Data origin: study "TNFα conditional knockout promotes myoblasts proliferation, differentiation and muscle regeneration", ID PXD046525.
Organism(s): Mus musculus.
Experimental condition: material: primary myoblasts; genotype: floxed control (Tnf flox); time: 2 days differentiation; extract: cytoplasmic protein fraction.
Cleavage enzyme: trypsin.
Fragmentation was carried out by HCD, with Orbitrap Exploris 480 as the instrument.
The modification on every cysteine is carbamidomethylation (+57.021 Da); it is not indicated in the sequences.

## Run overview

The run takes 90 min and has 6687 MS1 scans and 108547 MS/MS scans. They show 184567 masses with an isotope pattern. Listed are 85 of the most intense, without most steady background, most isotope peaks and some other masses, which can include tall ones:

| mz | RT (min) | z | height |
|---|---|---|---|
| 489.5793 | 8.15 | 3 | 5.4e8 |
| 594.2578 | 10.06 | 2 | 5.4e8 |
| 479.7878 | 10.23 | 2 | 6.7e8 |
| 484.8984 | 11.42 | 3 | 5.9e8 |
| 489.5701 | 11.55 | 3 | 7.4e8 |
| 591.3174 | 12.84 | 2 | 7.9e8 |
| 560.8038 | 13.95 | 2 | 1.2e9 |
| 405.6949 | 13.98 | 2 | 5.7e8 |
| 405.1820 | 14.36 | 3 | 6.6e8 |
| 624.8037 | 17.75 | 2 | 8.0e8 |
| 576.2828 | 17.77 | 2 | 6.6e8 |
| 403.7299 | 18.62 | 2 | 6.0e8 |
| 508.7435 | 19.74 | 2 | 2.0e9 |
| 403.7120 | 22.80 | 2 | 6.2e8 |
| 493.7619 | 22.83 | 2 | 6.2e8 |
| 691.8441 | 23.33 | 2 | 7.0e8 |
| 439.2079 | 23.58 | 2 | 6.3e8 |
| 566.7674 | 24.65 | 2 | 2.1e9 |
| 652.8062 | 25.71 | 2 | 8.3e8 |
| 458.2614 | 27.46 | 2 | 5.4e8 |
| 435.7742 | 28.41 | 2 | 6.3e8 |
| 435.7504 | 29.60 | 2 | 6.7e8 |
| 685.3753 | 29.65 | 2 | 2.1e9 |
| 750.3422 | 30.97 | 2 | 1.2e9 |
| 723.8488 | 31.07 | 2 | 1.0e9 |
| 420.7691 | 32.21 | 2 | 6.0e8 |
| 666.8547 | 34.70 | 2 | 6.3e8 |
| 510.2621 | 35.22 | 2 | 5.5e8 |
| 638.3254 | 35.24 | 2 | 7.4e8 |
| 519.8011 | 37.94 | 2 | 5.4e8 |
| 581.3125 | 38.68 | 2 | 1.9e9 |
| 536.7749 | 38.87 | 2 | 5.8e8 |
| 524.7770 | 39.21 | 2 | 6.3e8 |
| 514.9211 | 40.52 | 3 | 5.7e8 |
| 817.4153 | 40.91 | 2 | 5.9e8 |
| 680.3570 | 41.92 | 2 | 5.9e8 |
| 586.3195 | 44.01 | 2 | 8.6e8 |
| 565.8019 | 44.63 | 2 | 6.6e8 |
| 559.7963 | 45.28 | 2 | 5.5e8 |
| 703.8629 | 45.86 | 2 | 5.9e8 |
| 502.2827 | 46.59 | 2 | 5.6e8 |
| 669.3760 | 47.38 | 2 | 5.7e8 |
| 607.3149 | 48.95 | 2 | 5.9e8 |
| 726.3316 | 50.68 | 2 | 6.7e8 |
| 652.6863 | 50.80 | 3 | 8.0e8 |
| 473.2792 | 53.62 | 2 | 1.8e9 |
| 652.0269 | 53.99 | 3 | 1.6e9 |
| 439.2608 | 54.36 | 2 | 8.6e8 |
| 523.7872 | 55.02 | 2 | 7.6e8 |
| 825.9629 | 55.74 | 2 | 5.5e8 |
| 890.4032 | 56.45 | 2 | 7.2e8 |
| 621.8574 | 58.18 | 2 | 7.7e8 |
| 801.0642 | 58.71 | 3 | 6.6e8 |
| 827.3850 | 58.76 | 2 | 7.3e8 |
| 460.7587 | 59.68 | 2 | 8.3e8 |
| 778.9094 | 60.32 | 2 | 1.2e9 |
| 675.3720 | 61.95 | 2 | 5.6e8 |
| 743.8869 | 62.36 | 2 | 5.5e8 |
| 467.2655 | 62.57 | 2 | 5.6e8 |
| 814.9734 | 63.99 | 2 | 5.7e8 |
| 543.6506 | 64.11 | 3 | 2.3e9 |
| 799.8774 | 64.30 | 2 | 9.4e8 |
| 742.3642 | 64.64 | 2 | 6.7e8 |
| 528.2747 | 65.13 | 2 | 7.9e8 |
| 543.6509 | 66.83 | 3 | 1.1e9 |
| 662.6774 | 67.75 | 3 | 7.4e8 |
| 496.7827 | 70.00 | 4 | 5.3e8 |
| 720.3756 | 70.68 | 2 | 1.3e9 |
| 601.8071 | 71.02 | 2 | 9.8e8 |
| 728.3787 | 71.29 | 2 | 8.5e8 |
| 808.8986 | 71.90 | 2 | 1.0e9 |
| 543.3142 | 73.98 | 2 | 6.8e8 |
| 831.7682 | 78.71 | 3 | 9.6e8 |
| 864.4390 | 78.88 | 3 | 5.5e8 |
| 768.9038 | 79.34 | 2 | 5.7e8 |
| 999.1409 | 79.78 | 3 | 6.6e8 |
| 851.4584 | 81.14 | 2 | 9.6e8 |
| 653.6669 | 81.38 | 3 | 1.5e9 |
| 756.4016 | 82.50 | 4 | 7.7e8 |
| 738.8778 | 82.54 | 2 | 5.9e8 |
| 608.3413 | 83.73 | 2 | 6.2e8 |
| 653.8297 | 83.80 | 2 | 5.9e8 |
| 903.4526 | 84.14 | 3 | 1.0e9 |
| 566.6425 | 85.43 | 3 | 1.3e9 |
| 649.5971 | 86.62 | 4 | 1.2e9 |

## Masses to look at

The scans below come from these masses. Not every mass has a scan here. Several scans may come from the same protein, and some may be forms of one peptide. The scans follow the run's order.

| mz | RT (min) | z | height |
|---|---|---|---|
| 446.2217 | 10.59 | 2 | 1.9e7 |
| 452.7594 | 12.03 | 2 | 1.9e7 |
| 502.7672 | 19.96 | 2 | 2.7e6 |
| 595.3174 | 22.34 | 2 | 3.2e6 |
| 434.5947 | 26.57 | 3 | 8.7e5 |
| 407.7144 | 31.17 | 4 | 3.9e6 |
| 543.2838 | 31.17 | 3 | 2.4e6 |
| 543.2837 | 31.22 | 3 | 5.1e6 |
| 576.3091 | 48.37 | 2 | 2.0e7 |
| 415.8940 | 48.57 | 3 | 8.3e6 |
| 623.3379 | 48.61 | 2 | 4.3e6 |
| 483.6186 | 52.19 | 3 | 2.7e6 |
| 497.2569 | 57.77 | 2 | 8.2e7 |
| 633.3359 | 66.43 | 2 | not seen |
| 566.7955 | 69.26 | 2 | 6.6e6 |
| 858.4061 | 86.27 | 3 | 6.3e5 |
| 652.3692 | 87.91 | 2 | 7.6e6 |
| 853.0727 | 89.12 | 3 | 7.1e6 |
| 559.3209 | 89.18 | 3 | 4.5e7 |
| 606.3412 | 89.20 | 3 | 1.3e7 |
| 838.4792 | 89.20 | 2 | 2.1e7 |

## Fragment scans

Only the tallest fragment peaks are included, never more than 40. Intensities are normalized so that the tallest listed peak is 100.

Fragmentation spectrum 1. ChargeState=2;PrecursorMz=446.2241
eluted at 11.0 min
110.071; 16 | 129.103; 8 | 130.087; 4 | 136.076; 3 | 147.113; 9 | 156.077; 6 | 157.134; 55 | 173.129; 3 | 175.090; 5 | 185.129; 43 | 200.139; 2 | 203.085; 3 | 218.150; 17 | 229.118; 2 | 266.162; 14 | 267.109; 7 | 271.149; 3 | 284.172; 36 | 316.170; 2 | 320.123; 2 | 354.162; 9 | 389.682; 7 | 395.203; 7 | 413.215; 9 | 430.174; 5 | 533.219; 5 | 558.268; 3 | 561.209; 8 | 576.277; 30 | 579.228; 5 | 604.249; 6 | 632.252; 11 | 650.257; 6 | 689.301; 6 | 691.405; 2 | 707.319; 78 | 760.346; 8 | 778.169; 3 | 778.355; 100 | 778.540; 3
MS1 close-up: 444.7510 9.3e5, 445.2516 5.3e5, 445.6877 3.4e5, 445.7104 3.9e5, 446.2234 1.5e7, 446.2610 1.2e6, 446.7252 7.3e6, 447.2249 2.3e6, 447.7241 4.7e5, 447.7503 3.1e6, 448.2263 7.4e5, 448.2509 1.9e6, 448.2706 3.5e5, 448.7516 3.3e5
Assigned peaks: [(147.113, "y1"), (284.172, "y2"), (413.215, "y3"), (576.277, "y4"), (707.319, "y5"), (354.162, "y5++"), (778.355, "y6"), (389.682, "y6++"), (185.129, "b2"), (316.170, "b3"), (129.103, "y1-H2O"), (130.087, "y1-NH3"), (266.162, "y2-H2O"), (395.203, "y3-H2O"), (558.268, "y4-H2O"), (689.301, "y5-H2O"), (760.346, "y6-H2O"), (157.134, "a2"), (175.090, "internal AM-CO"), (203.085, "internal AM"), (267.109, "internal EH"), (430.174, "internal YEH"), (561.209, "internal MYEH"), (110.071, "imm(H)"), (136.076, "imm(Y)")]
Rank 1: IAMYEHK - 99%
Protein: Glucose-6-phosphate isomerase (Gpi, P06745)

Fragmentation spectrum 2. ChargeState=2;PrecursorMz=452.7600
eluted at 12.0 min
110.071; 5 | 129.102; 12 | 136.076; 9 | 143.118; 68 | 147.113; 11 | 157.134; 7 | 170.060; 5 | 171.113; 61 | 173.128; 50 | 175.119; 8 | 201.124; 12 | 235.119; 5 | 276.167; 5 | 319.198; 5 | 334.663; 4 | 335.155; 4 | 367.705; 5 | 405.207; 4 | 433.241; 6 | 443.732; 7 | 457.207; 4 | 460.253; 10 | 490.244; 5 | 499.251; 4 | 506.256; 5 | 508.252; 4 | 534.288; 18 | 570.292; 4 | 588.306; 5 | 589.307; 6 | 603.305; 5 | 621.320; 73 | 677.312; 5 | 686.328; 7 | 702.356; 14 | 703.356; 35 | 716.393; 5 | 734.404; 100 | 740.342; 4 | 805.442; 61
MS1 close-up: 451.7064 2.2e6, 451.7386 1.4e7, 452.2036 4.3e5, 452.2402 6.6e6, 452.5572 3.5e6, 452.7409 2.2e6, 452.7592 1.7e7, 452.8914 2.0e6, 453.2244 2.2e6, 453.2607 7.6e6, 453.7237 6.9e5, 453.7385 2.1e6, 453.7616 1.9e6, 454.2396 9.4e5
Assigned peaks: [(147.113, "y1"), (319.198, "y3"), (433.241, "y4"), (534.288, "y5"), (621.320, "y6"), (734.404, "y7"), (367.705, "y7++"), (805.442, "y8"), (171.113, "b2"), (129.102, "y1-H2O"), (201.124, "y2-NH3"), (603.305, "y6-H2O"), (716.393, "y7-H2O"), (143.118, "a2")]
Rank 1: VALSTNTAK - 99%
Protein: Glucose-6-phosphate isomerase (Gpi, P06745)

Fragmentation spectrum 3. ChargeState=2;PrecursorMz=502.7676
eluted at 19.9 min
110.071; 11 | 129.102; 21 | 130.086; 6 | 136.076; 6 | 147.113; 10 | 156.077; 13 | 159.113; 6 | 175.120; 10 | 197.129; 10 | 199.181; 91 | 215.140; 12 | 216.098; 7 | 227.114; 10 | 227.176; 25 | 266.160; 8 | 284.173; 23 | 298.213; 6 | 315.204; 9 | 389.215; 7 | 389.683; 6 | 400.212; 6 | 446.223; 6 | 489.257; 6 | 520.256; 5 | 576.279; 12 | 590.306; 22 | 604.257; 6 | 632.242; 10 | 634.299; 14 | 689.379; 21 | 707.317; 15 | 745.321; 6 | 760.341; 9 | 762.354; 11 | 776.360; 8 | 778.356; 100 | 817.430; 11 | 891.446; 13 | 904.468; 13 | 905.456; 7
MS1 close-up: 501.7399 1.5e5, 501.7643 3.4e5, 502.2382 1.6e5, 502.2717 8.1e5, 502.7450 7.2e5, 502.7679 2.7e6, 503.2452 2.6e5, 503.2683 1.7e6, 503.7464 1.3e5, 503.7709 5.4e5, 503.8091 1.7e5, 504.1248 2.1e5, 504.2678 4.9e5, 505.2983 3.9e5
Relative to scan 1, this peptide measures about 113.09 Da heavier. Shared peaks include that scan's y1, y2, y4, y5, y6 and y6++. Shifted by that mass: scan 1's b2 to 298.213 (b3 here).
Assigned peaks: [(147.113, "y1"), (284.173, "y2"), (576.279, "y4"), (707.317, "y5"), (778.356, "y6"), (389.683, "y6++"), (891.446, "y7"), (446.223, "y7++"), (227.176, "b2"), (298.213, "b3"), (129.102, "y1-H2O"), (130.086, "y1-NH3"), (266.160, "y2-H2O"), (760.341, "y6-H2O"), (199.181, "a2"), (110.071, "imm(H)"), (136.076, "imm(Y)")]
Rank 1: LIAMYEHK - 99%
Protein: Glucose-6-phosphate isomerase (Gpi, P06745)

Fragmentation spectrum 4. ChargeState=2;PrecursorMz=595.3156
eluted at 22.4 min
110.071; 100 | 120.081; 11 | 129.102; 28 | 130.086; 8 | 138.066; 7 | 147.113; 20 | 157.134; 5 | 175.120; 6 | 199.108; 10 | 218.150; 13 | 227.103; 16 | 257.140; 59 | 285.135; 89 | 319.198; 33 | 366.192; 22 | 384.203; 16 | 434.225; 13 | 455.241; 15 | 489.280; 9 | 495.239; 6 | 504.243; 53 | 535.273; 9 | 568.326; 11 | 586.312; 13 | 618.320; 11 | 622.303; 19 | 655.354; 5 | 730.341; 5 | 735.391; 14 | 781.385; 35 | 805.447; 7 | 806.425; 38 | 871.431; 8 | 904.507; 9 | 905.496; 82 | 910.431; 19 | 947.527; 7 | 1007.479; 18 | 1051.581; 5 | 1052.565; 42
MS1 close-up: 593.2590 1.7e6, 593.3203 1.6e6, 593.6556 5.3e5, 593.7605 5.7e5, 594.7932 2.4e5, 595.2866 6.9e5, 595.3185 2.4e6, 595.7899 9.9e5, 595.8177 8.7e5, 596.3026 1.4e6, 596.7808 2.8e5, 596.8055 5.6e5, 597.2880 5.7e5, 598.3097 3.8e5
Assigned peaks: [(147.113, "y1"), (218.150, "y2"), (319.198, "y3"), (434.225, "y4"), (535.273, "y5"), (622.303, "y6"), (735.391, "y7"), (806.425, "y8"), (905.496, "y9"), (1052.565, "y10"), (285.135, "b2"), (384.203, "b3"), (455.241, "b4"), (568.326, "b5"), (655.354, "b6"), (871.431, "b8"), (129.102, "y1-H2O"), (130.086, "y1-NH3"), (366.192, "b3-H2O"), (257.140, "a2"), (586.312, "parent-H2O++"), (110.071, "imm(H)"), (120.081, "imm(F)")]
Rank 1: HFVALSTN[Deamidated]TAK - 99%
Protein: Glucose-6-phosphate isomerase (Gpi, P06745)

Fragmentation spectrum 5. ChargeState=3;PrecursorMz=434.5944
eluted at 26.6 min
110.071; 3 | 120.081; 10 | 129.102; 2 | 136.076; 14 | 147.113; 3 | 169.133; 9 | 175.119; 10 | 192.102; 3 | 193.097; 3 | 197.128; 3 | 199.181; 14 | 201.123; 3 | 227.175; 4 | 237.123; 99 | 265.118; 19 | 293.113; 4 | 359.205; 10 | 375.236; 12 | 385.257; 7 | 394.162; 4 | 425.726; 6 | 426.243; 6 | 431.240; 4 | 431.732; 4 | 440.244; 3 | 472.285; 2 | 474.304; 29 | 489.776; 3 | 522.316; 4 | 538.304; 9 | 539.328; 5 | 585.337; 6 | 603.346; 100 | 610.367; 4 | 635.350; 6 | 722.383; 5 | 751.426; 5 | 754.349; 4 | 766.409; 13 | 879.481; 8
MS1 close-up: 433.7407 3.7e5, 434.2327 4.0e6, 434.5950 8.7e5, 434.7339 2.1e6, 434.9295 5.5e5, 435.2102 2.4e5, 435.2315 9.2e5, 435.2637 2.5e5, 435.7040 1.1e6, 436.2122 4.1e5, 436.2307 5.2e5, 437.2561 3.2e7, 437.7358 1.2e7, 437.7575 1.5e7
Assigned peaks: [(175.119, "y1"), (385.257, "y3"), (522.316, "y4"), (751.426, "y6"), (879.481, "y7"), (440.244, "y7++"), (489.776, "y8++"), (538.304, "y9++"), (359.205, "y9+++"), (227.175, "b2"), (431.240, "y7-H2O++"), (431.732, "y7-NH3++"), (199.181, "a2"), (110.071, "imm(H)")]
Rank 1: LIPVQTQHPIR - 99%
Protein: Glucose-6-phosphate isomerase (Gpi, P06745)

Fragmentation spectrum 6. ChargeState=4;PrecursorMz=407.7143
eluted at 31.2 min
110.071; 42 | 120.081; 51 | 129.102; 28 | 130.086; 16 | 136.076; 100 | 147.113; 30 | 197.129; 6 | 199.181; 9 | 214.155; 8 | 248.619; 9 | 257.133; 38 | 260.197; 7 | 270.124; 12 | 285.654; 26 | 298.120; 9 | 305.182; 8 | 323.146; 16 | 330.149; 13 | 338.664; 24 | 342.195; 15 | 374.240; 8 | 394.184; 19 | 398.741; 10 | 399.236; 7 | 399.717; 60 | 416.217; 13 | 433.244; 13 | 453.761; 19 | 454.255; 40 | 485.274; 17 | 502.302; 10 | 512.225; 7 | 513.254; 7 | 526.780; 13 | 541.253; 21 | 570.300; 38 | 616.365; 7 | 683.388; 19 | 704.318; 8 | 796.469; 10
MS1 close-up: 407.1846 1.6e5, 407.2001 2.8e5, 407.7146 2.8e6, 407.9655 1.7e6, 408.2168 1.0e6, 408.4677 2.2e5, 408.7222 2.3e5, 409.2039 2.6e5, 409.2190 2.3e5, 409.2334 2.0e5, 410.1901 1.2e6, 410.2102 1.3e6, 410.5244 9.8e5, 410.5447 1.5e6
Assigned peaks: [(147.113, "y1"), (305.182, "y3"), (433.244, "y4"), (570.300, "y5"), (285.654, "y5++"), (683.388, "y6"), (342.195, "y6++"), (796.469, "y7"), (398.741, "y7++"), (323.146, "b3"), (394.184, "b4"), (541.253, "b5"), (704.318, "b6"), (129.102, "y1-H2O"), (130.086, "y1-NH3"), (416.217, "y4-NH3"), (453.761, "y8-H2O++"), (454.255, "y8-NH3++"), (513.254, "a5"), (110.071, "imm(H)"), (120.081, "imm(F)"), (136.076, "imm(Y)")]
Rank 1: GQHAFYQLIHQGTK - 99%
Protein: Glucose-6-phosphate isomerase (Gpi, P06745)

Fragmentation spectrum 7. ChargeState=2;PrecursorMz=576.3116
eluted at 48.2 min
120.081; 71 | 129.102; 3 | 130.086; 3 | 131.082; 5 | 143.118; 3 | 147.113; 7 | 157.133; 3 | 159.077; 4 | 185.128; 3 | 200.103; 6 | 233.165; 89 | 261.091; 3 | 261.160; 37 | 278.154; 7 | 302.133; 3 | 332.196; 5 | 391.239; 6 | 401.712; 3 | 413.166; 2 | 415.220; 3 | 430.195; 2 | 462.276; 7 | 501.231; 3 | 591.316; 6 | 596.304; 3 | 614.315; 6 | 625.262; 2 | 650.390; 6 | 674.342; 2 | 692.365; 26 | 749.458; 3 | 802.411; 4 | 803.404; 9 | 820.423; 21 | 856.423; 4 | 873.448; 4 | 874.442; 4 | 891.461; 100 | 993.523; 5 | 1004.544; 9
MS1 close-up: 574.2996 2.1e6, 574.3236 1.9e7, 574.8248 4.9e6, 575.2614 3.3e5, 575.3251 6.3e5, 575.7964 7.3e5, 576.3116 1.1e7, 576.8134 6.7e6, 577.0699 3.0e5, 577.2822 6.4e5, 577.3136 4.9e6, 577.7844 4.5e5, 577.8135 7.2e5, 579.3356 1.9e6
Assigned peaks: [(147.113, "y1"), (278.154, "y2"), (391.239, "y3"), (462.276, "y4"), (591.316, "y5"), (692.365, "y6"), (820.423, "y7"), (891.461, "y8"), (1004.544, "y9"), (261.160, "b2"), (332.196, "b3"), (129.102, "y1-H2O"), (130.086, "y1-NH3"), (802.411, "y7-H2O"), (803.404, "y7-NH3"), (401.712, "y7-H2O++"), (873.448, "y8-H2O"), (874.442, "y8-NH3"), (233.165, "a2"), (157.133, "internal LA-CO"), (185.128, "internal LA"), (200.103, "internal AQ"), (302.133, "internal TEA"), (415.220, "internal TEAL"), (430.195, "internal AQTE"), (120.081, "imm(F)")]
Rank 1: FLAQTEALMK - 99%
Protein: Glucose-6-phosphate isomerase (Gpi, P06745)

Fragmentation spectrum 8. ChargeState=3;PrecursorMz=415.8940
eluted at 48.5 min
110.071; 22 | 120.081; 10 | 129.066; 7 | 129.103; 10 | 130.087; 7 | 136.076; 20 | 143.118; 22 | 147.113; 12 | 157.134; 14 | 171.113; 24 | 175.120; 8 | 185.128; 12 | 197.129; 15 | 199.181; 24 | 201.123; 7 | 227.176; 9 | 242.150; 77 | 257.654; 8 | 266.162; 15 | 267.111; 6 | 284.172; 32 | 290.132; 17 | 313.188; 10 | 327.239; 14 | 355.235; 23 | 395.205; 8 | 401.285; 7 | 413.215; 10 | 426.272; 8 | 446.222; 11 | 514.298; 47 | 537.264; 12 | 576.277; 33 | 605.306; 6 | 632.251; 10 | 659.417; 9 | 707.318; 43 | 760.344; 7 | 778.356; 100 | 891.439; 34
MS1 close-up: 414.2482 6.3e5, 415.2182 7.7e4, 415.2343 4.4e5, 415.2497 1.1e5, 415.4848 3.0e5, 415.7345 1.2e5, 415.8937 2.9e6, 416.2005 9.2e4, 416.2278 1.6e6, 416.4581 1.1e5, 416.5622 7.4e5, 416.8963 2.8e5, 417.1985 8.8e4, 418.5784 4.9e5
Against scan 3, this peptide measures about 241.14 Da heavier. Shared peaks include scan 3's y1, y2, y4, y5, y6, y7 and y7++.
Assigned peaks: [(147.113, "y1"), (284.172, "y2"), (413.215, "y3"), (576.277, "y4"), (707.318, "y5"), (778.356, "y6"), (891.439, "y7"), (446.222, "y7++"), (171.113, "b2"), (242.150, "b3"), (355.235, "b4"), (129.103, "y1-H2O"), (130.087, "y1-NH3"), (266.162, "y2-H2O"), (395.205, "y3-H2O"), (760.344, "y6-H2O"), (143.118, "a2"), (327.239, "a4"), (129.066, "internal GA"), (157.134, "internal AL-CO"), (185.128, "internal AL"), (199.181, "internal LI-CO"), (227.176, "internal LI"), (267.111, "internal EH"), (110.071, "imm(H)"), (136.076, "imm(Y)")]
Rank 1: LGALIAMYEHK - 99%
Protein: Glucose-6-phosphate isomerase (Gpi, P06745)

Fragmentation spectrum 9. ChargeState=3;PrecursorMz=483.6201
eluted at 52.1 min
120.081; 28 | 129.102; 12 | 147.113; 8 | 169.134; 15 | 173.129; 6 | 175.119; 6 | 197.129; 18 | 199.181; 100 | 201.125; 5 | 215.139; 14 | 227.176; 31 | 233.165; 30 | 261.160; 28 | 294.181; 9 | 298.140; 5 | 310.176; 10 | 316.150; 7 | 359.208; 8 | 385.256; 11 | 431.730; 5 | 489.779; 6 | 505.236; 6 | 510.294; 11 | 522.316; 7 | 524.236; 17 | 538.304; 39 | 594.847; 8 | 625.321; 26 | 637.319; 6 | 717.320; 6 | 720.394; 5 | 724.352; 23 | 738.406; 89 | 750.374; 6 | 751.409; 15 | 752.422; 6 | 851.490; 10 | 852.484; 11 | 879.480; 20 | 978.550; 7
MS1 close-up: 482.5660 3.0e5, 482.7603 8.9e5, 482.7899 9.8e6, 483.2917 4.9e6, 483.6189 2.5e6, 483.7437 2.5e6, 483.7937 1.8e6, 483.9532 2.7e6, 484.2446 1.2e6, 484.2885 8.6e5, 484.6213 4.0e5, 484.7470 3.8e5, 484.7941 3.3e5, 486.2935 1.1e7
Relative to scan 5, this peptide measures about 147.08 Da heavier. Shared peaks include that scan's y1, y3, y4, y7, y8++, y9++ and y9+++.
Assigned peaks: [(175.119, "y1"), (385.256, "y3"), (522.316, "y4"), (879.480, "y7"), (978.550, "y8"), (489.779, "y8++"), (538.304, "y9++"), (359.208, "y9+++"), (594.847, "y10++"), (261.160, "b2"), (431.730, "y7-NH3++"), (233.165, "a2"), (120.081, "imm(F)")]
Rank 1: FLIPVQTQHPIR - 99%
Protein: Glucose-6-phosphate isomerase (Gpi, P06745)

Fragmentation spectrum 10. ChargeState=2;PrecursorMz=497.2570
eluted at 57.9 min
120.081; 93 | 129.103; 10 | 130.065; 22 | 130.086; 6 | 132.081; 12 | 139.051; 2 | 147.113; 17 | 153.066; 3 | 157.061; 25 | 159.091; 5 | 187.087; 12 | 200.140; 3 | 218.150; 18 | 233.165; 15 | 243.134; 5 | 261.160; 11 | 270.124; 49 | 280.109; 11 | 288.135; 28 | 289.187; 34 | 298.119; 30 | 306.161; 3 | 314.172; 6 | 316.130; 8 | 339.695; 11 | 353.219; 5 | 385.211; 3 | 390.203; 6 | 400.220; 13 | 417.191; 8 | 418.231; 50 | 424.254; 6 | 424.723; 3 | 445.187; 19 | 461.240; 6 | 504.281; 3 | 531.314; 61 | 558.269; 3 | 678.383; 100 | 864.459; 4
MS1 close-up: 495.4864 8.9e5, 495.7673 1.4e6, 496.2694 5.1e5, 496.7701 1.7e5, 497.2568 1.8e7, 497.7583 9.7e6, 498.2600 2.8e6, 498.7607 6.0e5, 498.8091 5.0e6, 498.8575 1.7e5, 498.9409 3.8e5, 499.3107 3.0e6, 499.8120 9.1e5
Assigned peaks: [(147.113, "y1"), (218.150, "y2"), (289.187, "y3"), (418.231, "y4"), (531.314, "y5"), (678.383, "y6"), (339.695, "y6++"), (864.459, "y7"), (316.130, "b2"), (129.103, "y1-H2O"), (130.086, "y1-NH3"), (200.140, "y2-H2O"), (400.220, "y4-H2O"), (298.119, "b2-H2O"), (445.187, "b3-H2O"), (558.269, "b4-H2O"), (288.135, "a2"), (233.165, "internal FL-CO"), (243.134, "internal LE"), (261.160, "internal FL"), (314.172, "internal LEA"), (385.211, "internal LEAA"), (390.203, "internal FLE"), (461.240, "internal FLEA"), (120.081, "imm(F)"), (159.091, "imm(W)")]
Rank 1: EWFLEAAK - 99%
Protein: Glucose-6-phosphate isomerase (Gpi, P06745)

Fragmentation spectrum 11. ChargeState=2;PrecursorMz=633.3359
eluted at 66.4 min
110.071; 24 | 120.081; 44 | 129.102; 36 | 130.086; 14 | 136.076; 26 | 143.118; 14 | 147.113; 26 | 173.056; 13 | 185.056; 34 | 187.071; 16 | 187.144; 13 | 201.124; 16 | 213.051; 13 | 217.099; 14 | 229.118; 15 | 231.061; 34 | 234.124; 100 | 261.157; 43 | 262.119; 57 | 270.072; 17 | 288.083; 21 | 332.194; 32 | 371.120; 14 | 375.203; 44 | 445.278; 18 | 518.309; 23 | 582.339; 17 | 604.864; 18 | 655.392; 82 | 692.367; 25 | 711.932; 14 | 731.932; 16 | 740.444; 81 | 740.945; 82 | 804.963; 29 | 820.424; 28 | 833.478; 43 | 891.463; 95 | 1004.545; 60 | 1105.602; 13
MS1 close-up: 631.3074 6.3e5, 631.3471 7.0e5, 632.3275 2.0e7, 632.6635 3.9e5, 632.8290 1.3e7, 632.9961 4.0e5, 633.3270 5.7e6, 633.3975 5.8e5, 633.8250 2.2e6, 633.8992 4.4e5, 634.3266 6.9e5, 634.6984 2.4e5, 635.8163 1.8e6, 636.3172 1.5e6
Compared with scan 7, this peptide measures about 114.05 Da heavier. The peaks in common include scan 7's y1, y6, y7, y8 and y9. Moved by the same mass: that scan's b2 to 375.203 (b3 here).
Assigned peaks: [(147.113, "y1"), (692.367, "y6"), (820.424, "y7"), (891.463, "y8"), (1004.545, "y9"), (262.119, "b2"), (375.203, "b3"), (129.102, "y1-H2O"), (130.086, "y1-NH3"), (234.124, "a2"), (120.081, "imm(F)")]
Rank 1: NFLAQTEALMK - 99%
Protein: Glucose-6-phosphate isomerase (Gpi, P06745)

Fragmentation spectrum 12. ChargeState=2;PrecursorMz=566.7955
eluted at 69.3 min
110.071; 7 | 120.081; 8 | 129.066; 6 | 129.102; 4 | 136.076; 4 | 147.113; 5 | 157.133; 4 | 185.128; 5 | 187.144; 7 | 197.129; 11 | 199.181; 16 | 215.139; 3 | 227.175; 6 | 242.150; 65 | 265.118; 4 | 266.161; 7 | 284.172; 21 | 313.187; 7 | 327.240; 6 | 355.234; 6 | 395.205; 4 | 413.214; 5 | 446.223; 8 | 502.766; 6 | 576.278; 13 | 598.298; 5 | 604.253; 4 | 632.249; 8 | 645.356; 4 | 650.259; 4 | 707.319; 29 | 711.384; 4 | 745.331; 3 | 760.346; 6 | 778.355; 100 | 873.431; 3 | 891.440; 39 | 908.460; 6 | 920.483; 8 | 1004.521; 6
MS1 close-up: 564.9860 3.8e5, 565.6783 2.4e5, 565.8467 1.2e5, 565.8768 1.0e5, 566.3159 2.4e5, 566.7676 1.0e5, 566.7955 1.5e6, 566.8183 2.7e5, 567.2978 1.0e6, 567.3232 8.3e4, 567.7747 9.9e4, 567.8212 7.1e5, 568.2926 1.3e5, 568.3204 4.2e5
Against scan 8, the neutral mass is about 113.08 Da lighter. Shared peaks include scan 8's y1, y2, y3, y4, y5, y6, y7 and y7++. Shifted by that mass: that scan's b3 to 129.066 (b2 here), b4 to 242.150 (b3 here).
Assigned peaks: [(147.113, "y1"), (284.172, "y2"), (413.214, "y3"), (576.278, "y4"), (707.319, "y5"), (778.355, "y6"), (891.440, "y7"), (446.223, "y7++"), (1004.521, "y8"), (502.766, "y8++"), (129.066, "b2"), (242.150, "b3"), (355.234, "b4"), (129.102, "y1-H2O"), (266.161, "y2-H2O"), (395.205, "y3-H2O"), (760.346, "y6-H2O"), (873.431, "y7-H2O"), (327.240, "a4"), (157.133, "internal AL-CO"), (185.128, "internal AL"), (199.181, "internal LI-CO"), (227.175, "internal LI"), (110.071, "imm(H)"), (136.076, "imm(Y)")]
Rank 1: GALIAMYEHK - 99%
Protein: Glucose-6-phosphate isomerase (Gpi, P06745)

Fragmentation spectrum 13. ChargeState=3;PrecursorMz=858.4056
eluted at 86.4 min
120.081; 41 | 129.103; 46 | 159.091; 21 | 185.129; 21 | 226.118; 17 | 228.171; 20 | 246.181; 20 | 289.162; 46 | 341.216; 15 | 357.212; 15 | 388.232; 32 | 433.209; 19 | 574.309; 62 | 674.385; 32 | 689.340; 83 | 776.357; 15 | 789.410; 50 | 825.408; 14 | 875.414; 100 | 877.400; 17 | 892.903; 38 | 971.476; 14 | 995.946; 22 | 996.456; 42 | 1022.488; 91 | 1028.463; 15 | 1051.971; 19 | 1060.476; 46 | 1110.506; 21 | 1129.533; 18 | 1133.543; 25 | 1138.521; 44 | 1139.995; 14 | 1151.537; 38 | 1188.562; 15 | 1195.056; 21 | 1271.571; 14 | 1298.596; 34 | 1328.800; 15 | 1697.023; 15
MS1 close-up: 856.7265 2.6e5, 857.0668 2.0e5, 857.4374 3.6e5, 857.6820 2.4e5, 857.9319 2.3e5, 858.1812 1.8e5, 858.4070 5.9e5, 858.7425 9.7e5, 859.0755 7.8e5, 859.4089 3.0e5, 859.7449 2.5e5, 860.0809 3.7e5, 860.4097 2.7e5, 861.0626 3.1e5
Assigned peaks: [(289.162, "y3"), (388.232, "y4"), (574.309, "y5"), (689.340, "y6"), (875.414, "y7"), (1022.488, "y8"), (1151.537, "y9"), (1298.596, "y10"), (892.903, "y14++"), (228.171, "b2"), (357.212, "b3"), (674.385, "b6"), (789.410, "b7"), (776.357, "b13++"), (226.118, "internal PQ"), (433.209, "internal FGID"), (120.081, "imm(F)"), (159.091, "imm(W)")]
Rank 1: VKEFGIDPQNM[Oxidation]FEFWDWVGGR - 99%
Protein: Glucose-6-phosphate isomerase (Gpi, P06745)

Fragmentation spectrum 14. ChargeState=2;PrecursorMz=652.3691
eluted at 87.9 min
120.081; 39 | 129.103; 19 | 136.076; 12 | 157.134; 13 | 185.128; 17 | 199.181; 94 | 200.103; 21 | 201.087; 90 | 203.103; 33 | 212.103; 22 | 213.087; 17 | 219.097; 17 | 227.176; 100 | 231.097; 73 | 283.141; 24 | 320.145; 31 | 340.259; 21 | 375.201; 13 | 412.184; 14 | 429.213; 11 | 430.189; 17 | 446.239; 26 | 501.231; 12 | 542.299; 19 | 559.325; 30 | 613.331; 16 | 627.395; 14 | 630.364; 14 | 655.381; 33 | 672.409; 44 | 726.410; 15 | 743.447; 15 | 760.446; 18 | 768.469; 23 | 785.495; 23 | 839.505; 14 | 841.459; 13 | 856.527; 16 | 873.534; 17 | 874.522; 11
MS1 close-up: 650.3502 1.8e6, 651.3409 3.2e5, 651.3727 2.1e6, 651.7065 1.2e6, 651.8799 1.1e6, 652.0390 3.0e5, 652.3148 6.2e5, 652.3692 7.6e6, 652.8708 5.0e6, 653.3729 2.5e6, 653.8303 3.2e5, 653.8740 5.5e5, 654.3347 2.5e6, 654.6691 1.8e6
Assigned peaks: [(219.097, "y2"), (320.145, "y3"), (227.176, "b2"), (340.259, "b3"), (672.409, "b6"), (785.495, "b7"), (856.527, "b8"), (201.087, "y2-H2O"), (430.189, "y4-H2O"), (501.231, "y5-H2O"), (655.381, "b6-NH3"), (768.469, "b7-NH3"), (839.505, "b8-NH3"), (199.181, "a2"), (157.134, "internal LA-CO"), (185.128, "internal LA"), (200.103, "internal AQ"), (203.103, "internal TE-CO"), (213.087, "internal TE-H2O"), (231.097, "internal TE"), (375.201, "internal NFL"), (446.239, "internal LANF"), (120.081, "imm(F)")]
Rank 1: ILLANFLAQTEA - 99%
Protein: Glucose-6-phosphate isomerase (Gpi, P06745)

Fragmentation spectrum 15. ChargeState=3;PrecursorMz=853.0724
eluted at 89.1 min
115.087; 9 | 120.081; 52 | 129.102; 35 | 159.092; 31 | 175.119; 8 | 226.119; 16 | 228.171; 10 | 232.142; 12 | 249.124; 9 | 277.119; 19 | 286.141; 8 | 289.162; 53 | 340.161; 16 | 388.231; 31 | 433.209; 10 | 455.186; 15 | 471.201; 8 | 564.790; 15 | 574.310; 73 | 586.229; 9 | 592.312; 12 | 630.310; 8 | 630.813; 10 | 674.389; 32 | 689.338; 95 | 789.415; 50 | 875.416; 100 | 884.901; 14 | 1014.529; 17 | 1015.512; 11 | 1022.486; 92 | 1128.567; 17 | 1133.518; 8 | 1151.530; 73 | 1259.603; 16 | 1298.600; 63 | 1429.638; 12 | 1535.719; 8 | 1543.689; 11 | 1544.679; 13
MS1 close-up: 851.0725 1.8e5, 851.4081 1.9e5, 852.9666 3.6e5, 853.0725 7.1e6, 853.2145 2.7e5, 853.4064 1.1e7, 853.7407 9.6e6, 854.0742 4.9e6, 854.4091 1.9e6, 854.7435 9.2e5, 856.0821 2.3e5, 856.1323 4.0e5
Against scan 13, this peptide measures about 16.00 Da lighter. The peaks in common include scan 13's y3, y4, y5, y6, y7, y8, y9 and y10. Shifted by that mass, divided by the ion's charge: that scan's y14++ to 884.901.
Assigned peaks: [(175.119, "y1"), (232.142, "y2"), (289.162, "y3"), (388.231, "y4"), (574.310, "y5"), (689.338, "y6"), (875.416, "y7"), (1022.486, "y8"), (1151.530, "y9"), (1298.600, "y10"), (1429.638, "y11"), (1543.689, "y12"), (884.901, "y14++"), (228.171, "b2"), (674.389, "b6"), (789.415, "b7"), (1014.529, "b9"), (1128.567, "b10"), (564.790, "b10++"), (1259.603, "b11"), (630.310, "b11++"), (1535.719, "b13"), (1133.518, "y9-H2O"), (226.119, "internal PQ"), (249.124, "internal EF-CO"), (277.119, "internal EF"), (286.141, "internal GID"), (340.161, "internal PQN"), (433.209, "internal FGID"), (455.186, "internal DPQN"), (471.201, "internal PQNM"), (120.081, "imm(F)"), (159.092, "imm(W)"), (630.813, "b11++ 13C")]
Rank 1: VKEFGIDPQNMFEFWDWVGGR - 99%
Protein: Glucose-6-phosphate isomerase (Gpi, P06745)

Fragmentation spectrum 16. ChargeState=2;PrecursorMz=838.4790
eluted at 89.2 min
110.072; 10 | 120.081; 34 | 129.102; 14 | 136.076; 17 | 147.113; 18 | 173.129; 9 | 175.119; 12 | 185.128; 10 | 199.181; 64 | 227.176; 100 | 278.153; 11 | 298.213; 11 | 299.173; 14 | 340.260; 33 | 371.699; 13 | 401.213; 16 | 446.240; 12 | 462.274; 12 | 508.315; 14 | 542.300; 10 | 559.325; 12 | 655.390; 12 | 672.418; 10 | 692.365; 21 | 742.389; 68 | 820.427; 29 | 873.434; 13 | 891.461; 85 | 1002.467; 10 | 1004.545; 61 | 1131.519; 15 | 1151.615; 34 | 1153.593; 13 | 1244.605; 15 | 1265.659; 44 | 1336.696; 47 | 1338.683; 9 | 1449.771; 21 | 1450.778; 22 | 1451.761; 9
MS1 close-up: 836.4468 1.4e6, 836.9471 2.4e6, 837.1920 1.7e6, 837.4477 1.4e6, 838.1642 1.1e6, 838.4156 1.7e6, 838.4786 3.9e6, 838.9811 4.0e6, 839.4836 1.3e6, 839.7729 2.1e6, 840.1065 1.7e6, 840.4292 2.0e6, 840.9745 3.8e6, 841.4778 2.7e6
Relative to scan 14, the neutral mass is about 372.22 Da heavier. The peaks in common include scan 14's b2 and b3. Shifted by that mass: that scan's y3 to 692.365 (y6 here).
Assigned peaks: [(147.113, "y1"), (278.153, "y2"), (462.274, "y4"), (692.365, "y6"), (820.427, "y7"), (891.461, "y8"), (1004.545, "y9"), (1151.615, "y10"), (1265.659, "y11"), (1336.696, "y12"), (1449.771, "y13"), (227.176, "b2"), (340.260, "b3"), (129.102, "y1-H2O"), (508.315, "b5-NH3"), (199.181, "a2"), (185.128, "internal LA"), (298.213, "internal LLA"), (299.173, "internal LAN"), (446.240, "internal LANF"), (120.081, "imm(F)"), (1450.778, "y13 13C")]
Rank 1: ILLANFLAQTEALMK - 99%
Protein: Glucose-6-phosphate isomerase (Gpi, P06745)

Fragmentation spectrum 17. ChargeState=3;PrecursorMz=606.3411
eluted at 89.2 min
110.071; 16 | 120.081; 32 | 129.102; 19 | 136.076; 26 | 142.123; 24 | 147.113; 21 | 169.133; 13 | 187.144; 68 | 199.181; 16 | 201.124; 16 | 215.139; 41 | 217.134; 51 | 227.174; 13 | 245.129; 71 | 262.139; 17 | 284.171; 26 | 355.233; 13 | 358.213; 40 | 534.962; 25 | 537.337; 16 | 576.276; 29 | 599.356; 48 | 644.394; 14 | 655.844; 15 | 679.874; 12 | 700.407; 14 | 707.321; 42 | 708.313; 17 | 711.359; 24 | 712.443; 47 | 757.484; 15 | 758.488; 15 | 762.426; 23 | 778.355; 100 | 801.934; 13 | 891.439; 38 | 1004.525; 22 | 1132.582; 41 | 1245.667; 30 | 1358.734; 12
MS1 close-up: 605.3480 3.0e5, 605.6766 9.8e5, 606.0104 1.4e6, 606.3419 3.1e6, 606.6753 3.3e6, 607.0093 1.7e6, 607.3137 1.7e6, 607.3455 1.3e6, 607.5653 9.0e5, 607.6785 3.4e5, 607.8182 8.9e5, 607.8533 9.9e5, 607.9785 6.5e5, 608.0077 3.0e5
Relative to scan 8, this peptide measures about 571.34 Da heavier. Recurring here: that scan's y1, y2, y4, y5, y6 and y7.
Assigned peaks: [(147.113, "y1"), (284.171, "y2"), (576.276, "y4"), (707.321, "y5"), (778.355, "y6"), (891.439, "y7"), (1004.525, "y8"), (1132.582, "y10"), (1245.667, "y11"), (1358.734, "y12"), (679.874, "y12++"), (801.934, "y14++"), (534.962, "y14+++"), (215.139, "b2"), (129.102, "y1-H2O"), (187.144, "a2"), (199.181, "internal IL-CO"), (217.134, "internal PF-CO"), (227.174, "internal IL"), (245.129, "internal PF"), (355.233, "internal ILGA"), (358.213, "internal PFI"), (599.356, "internal PFILGA"), (110.071, "imm(H)"), (120.081, "imm(F)"), (136.076, "imm(Y)")]
Rank 1: LTPFILGALIAMYEHK - 99%
Protein: Glucose-6-phosphate isomerase (Gpi, P06745)

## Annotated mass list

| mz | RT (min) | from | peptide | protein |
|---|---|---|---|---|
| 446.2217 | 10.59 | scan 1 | IAMYEHK | Gpi |
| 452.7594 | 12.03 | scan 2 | VALSTNTAK | Gpi |
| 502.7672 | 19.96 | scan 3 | LIAMYEHK | Gpi |
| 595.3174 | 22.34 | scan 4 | HFVALSTN[Deamidated]TAK | Gpi |
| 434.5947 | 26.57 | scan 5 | LIPVQTQHPIR | Gpi |
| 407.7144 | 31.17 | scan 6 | GQHAFYQLIHQGTK | Gpi |
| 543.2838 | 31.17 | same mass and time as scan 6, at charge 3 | GQHAFYQLIHQGTK | Gpi |
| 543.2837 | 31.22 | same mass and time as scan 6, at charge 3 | GQHAFYQLIHQGTK | Gpi |
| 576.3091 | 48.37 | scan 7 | FLAQTEALMK | Gpi |
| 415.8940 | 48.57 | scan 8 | LGALIAMYEHK | Gpi |
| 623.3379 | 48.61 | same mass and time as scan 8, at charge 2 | LGALIAMYEHK | Gpi |
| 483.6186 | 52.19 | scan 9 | FLIPVQTQHPIR | Gpi |
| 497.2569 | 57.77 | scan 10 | EWFLEAAK | Gpi |
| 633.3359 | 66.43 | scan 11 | NFLAQTEALMK | Gpi |
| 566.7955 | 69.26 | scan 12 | GALIAMYEHK | Gpi |
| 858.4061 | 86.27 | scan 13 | VKEFGIDPQNM[Oxidation]FEFWDWVGGR | Gpi |
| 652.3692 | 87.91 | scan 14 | ILLANFLAQTEA | Gpi |
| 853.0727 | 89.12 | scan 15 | VKEFGIDPQNMFEFWDWVGGR | Gpi |
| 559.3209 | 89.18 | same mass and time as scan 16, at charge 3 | ILLANFLAQTEALMK | Gpi |
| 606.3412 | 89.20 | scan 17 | LTPFILGALIAMYEHK | Gpi |
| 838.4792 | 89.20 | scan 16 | ILLANFLAQTEALMK | Gpi |

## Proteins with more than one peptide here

- Scans 1, 2, 3, 4, 5, 6, 7, 8, 9, 10, 11, 12, 13, 14, 15, 16 and 17: 16 peptides of Glucose-6-phosphate isomerase (Gpi, P06745). These scans cover residues 227-234, 242-273, 387-400, 406-417, 424-438 and 482-497 of its 558 residues.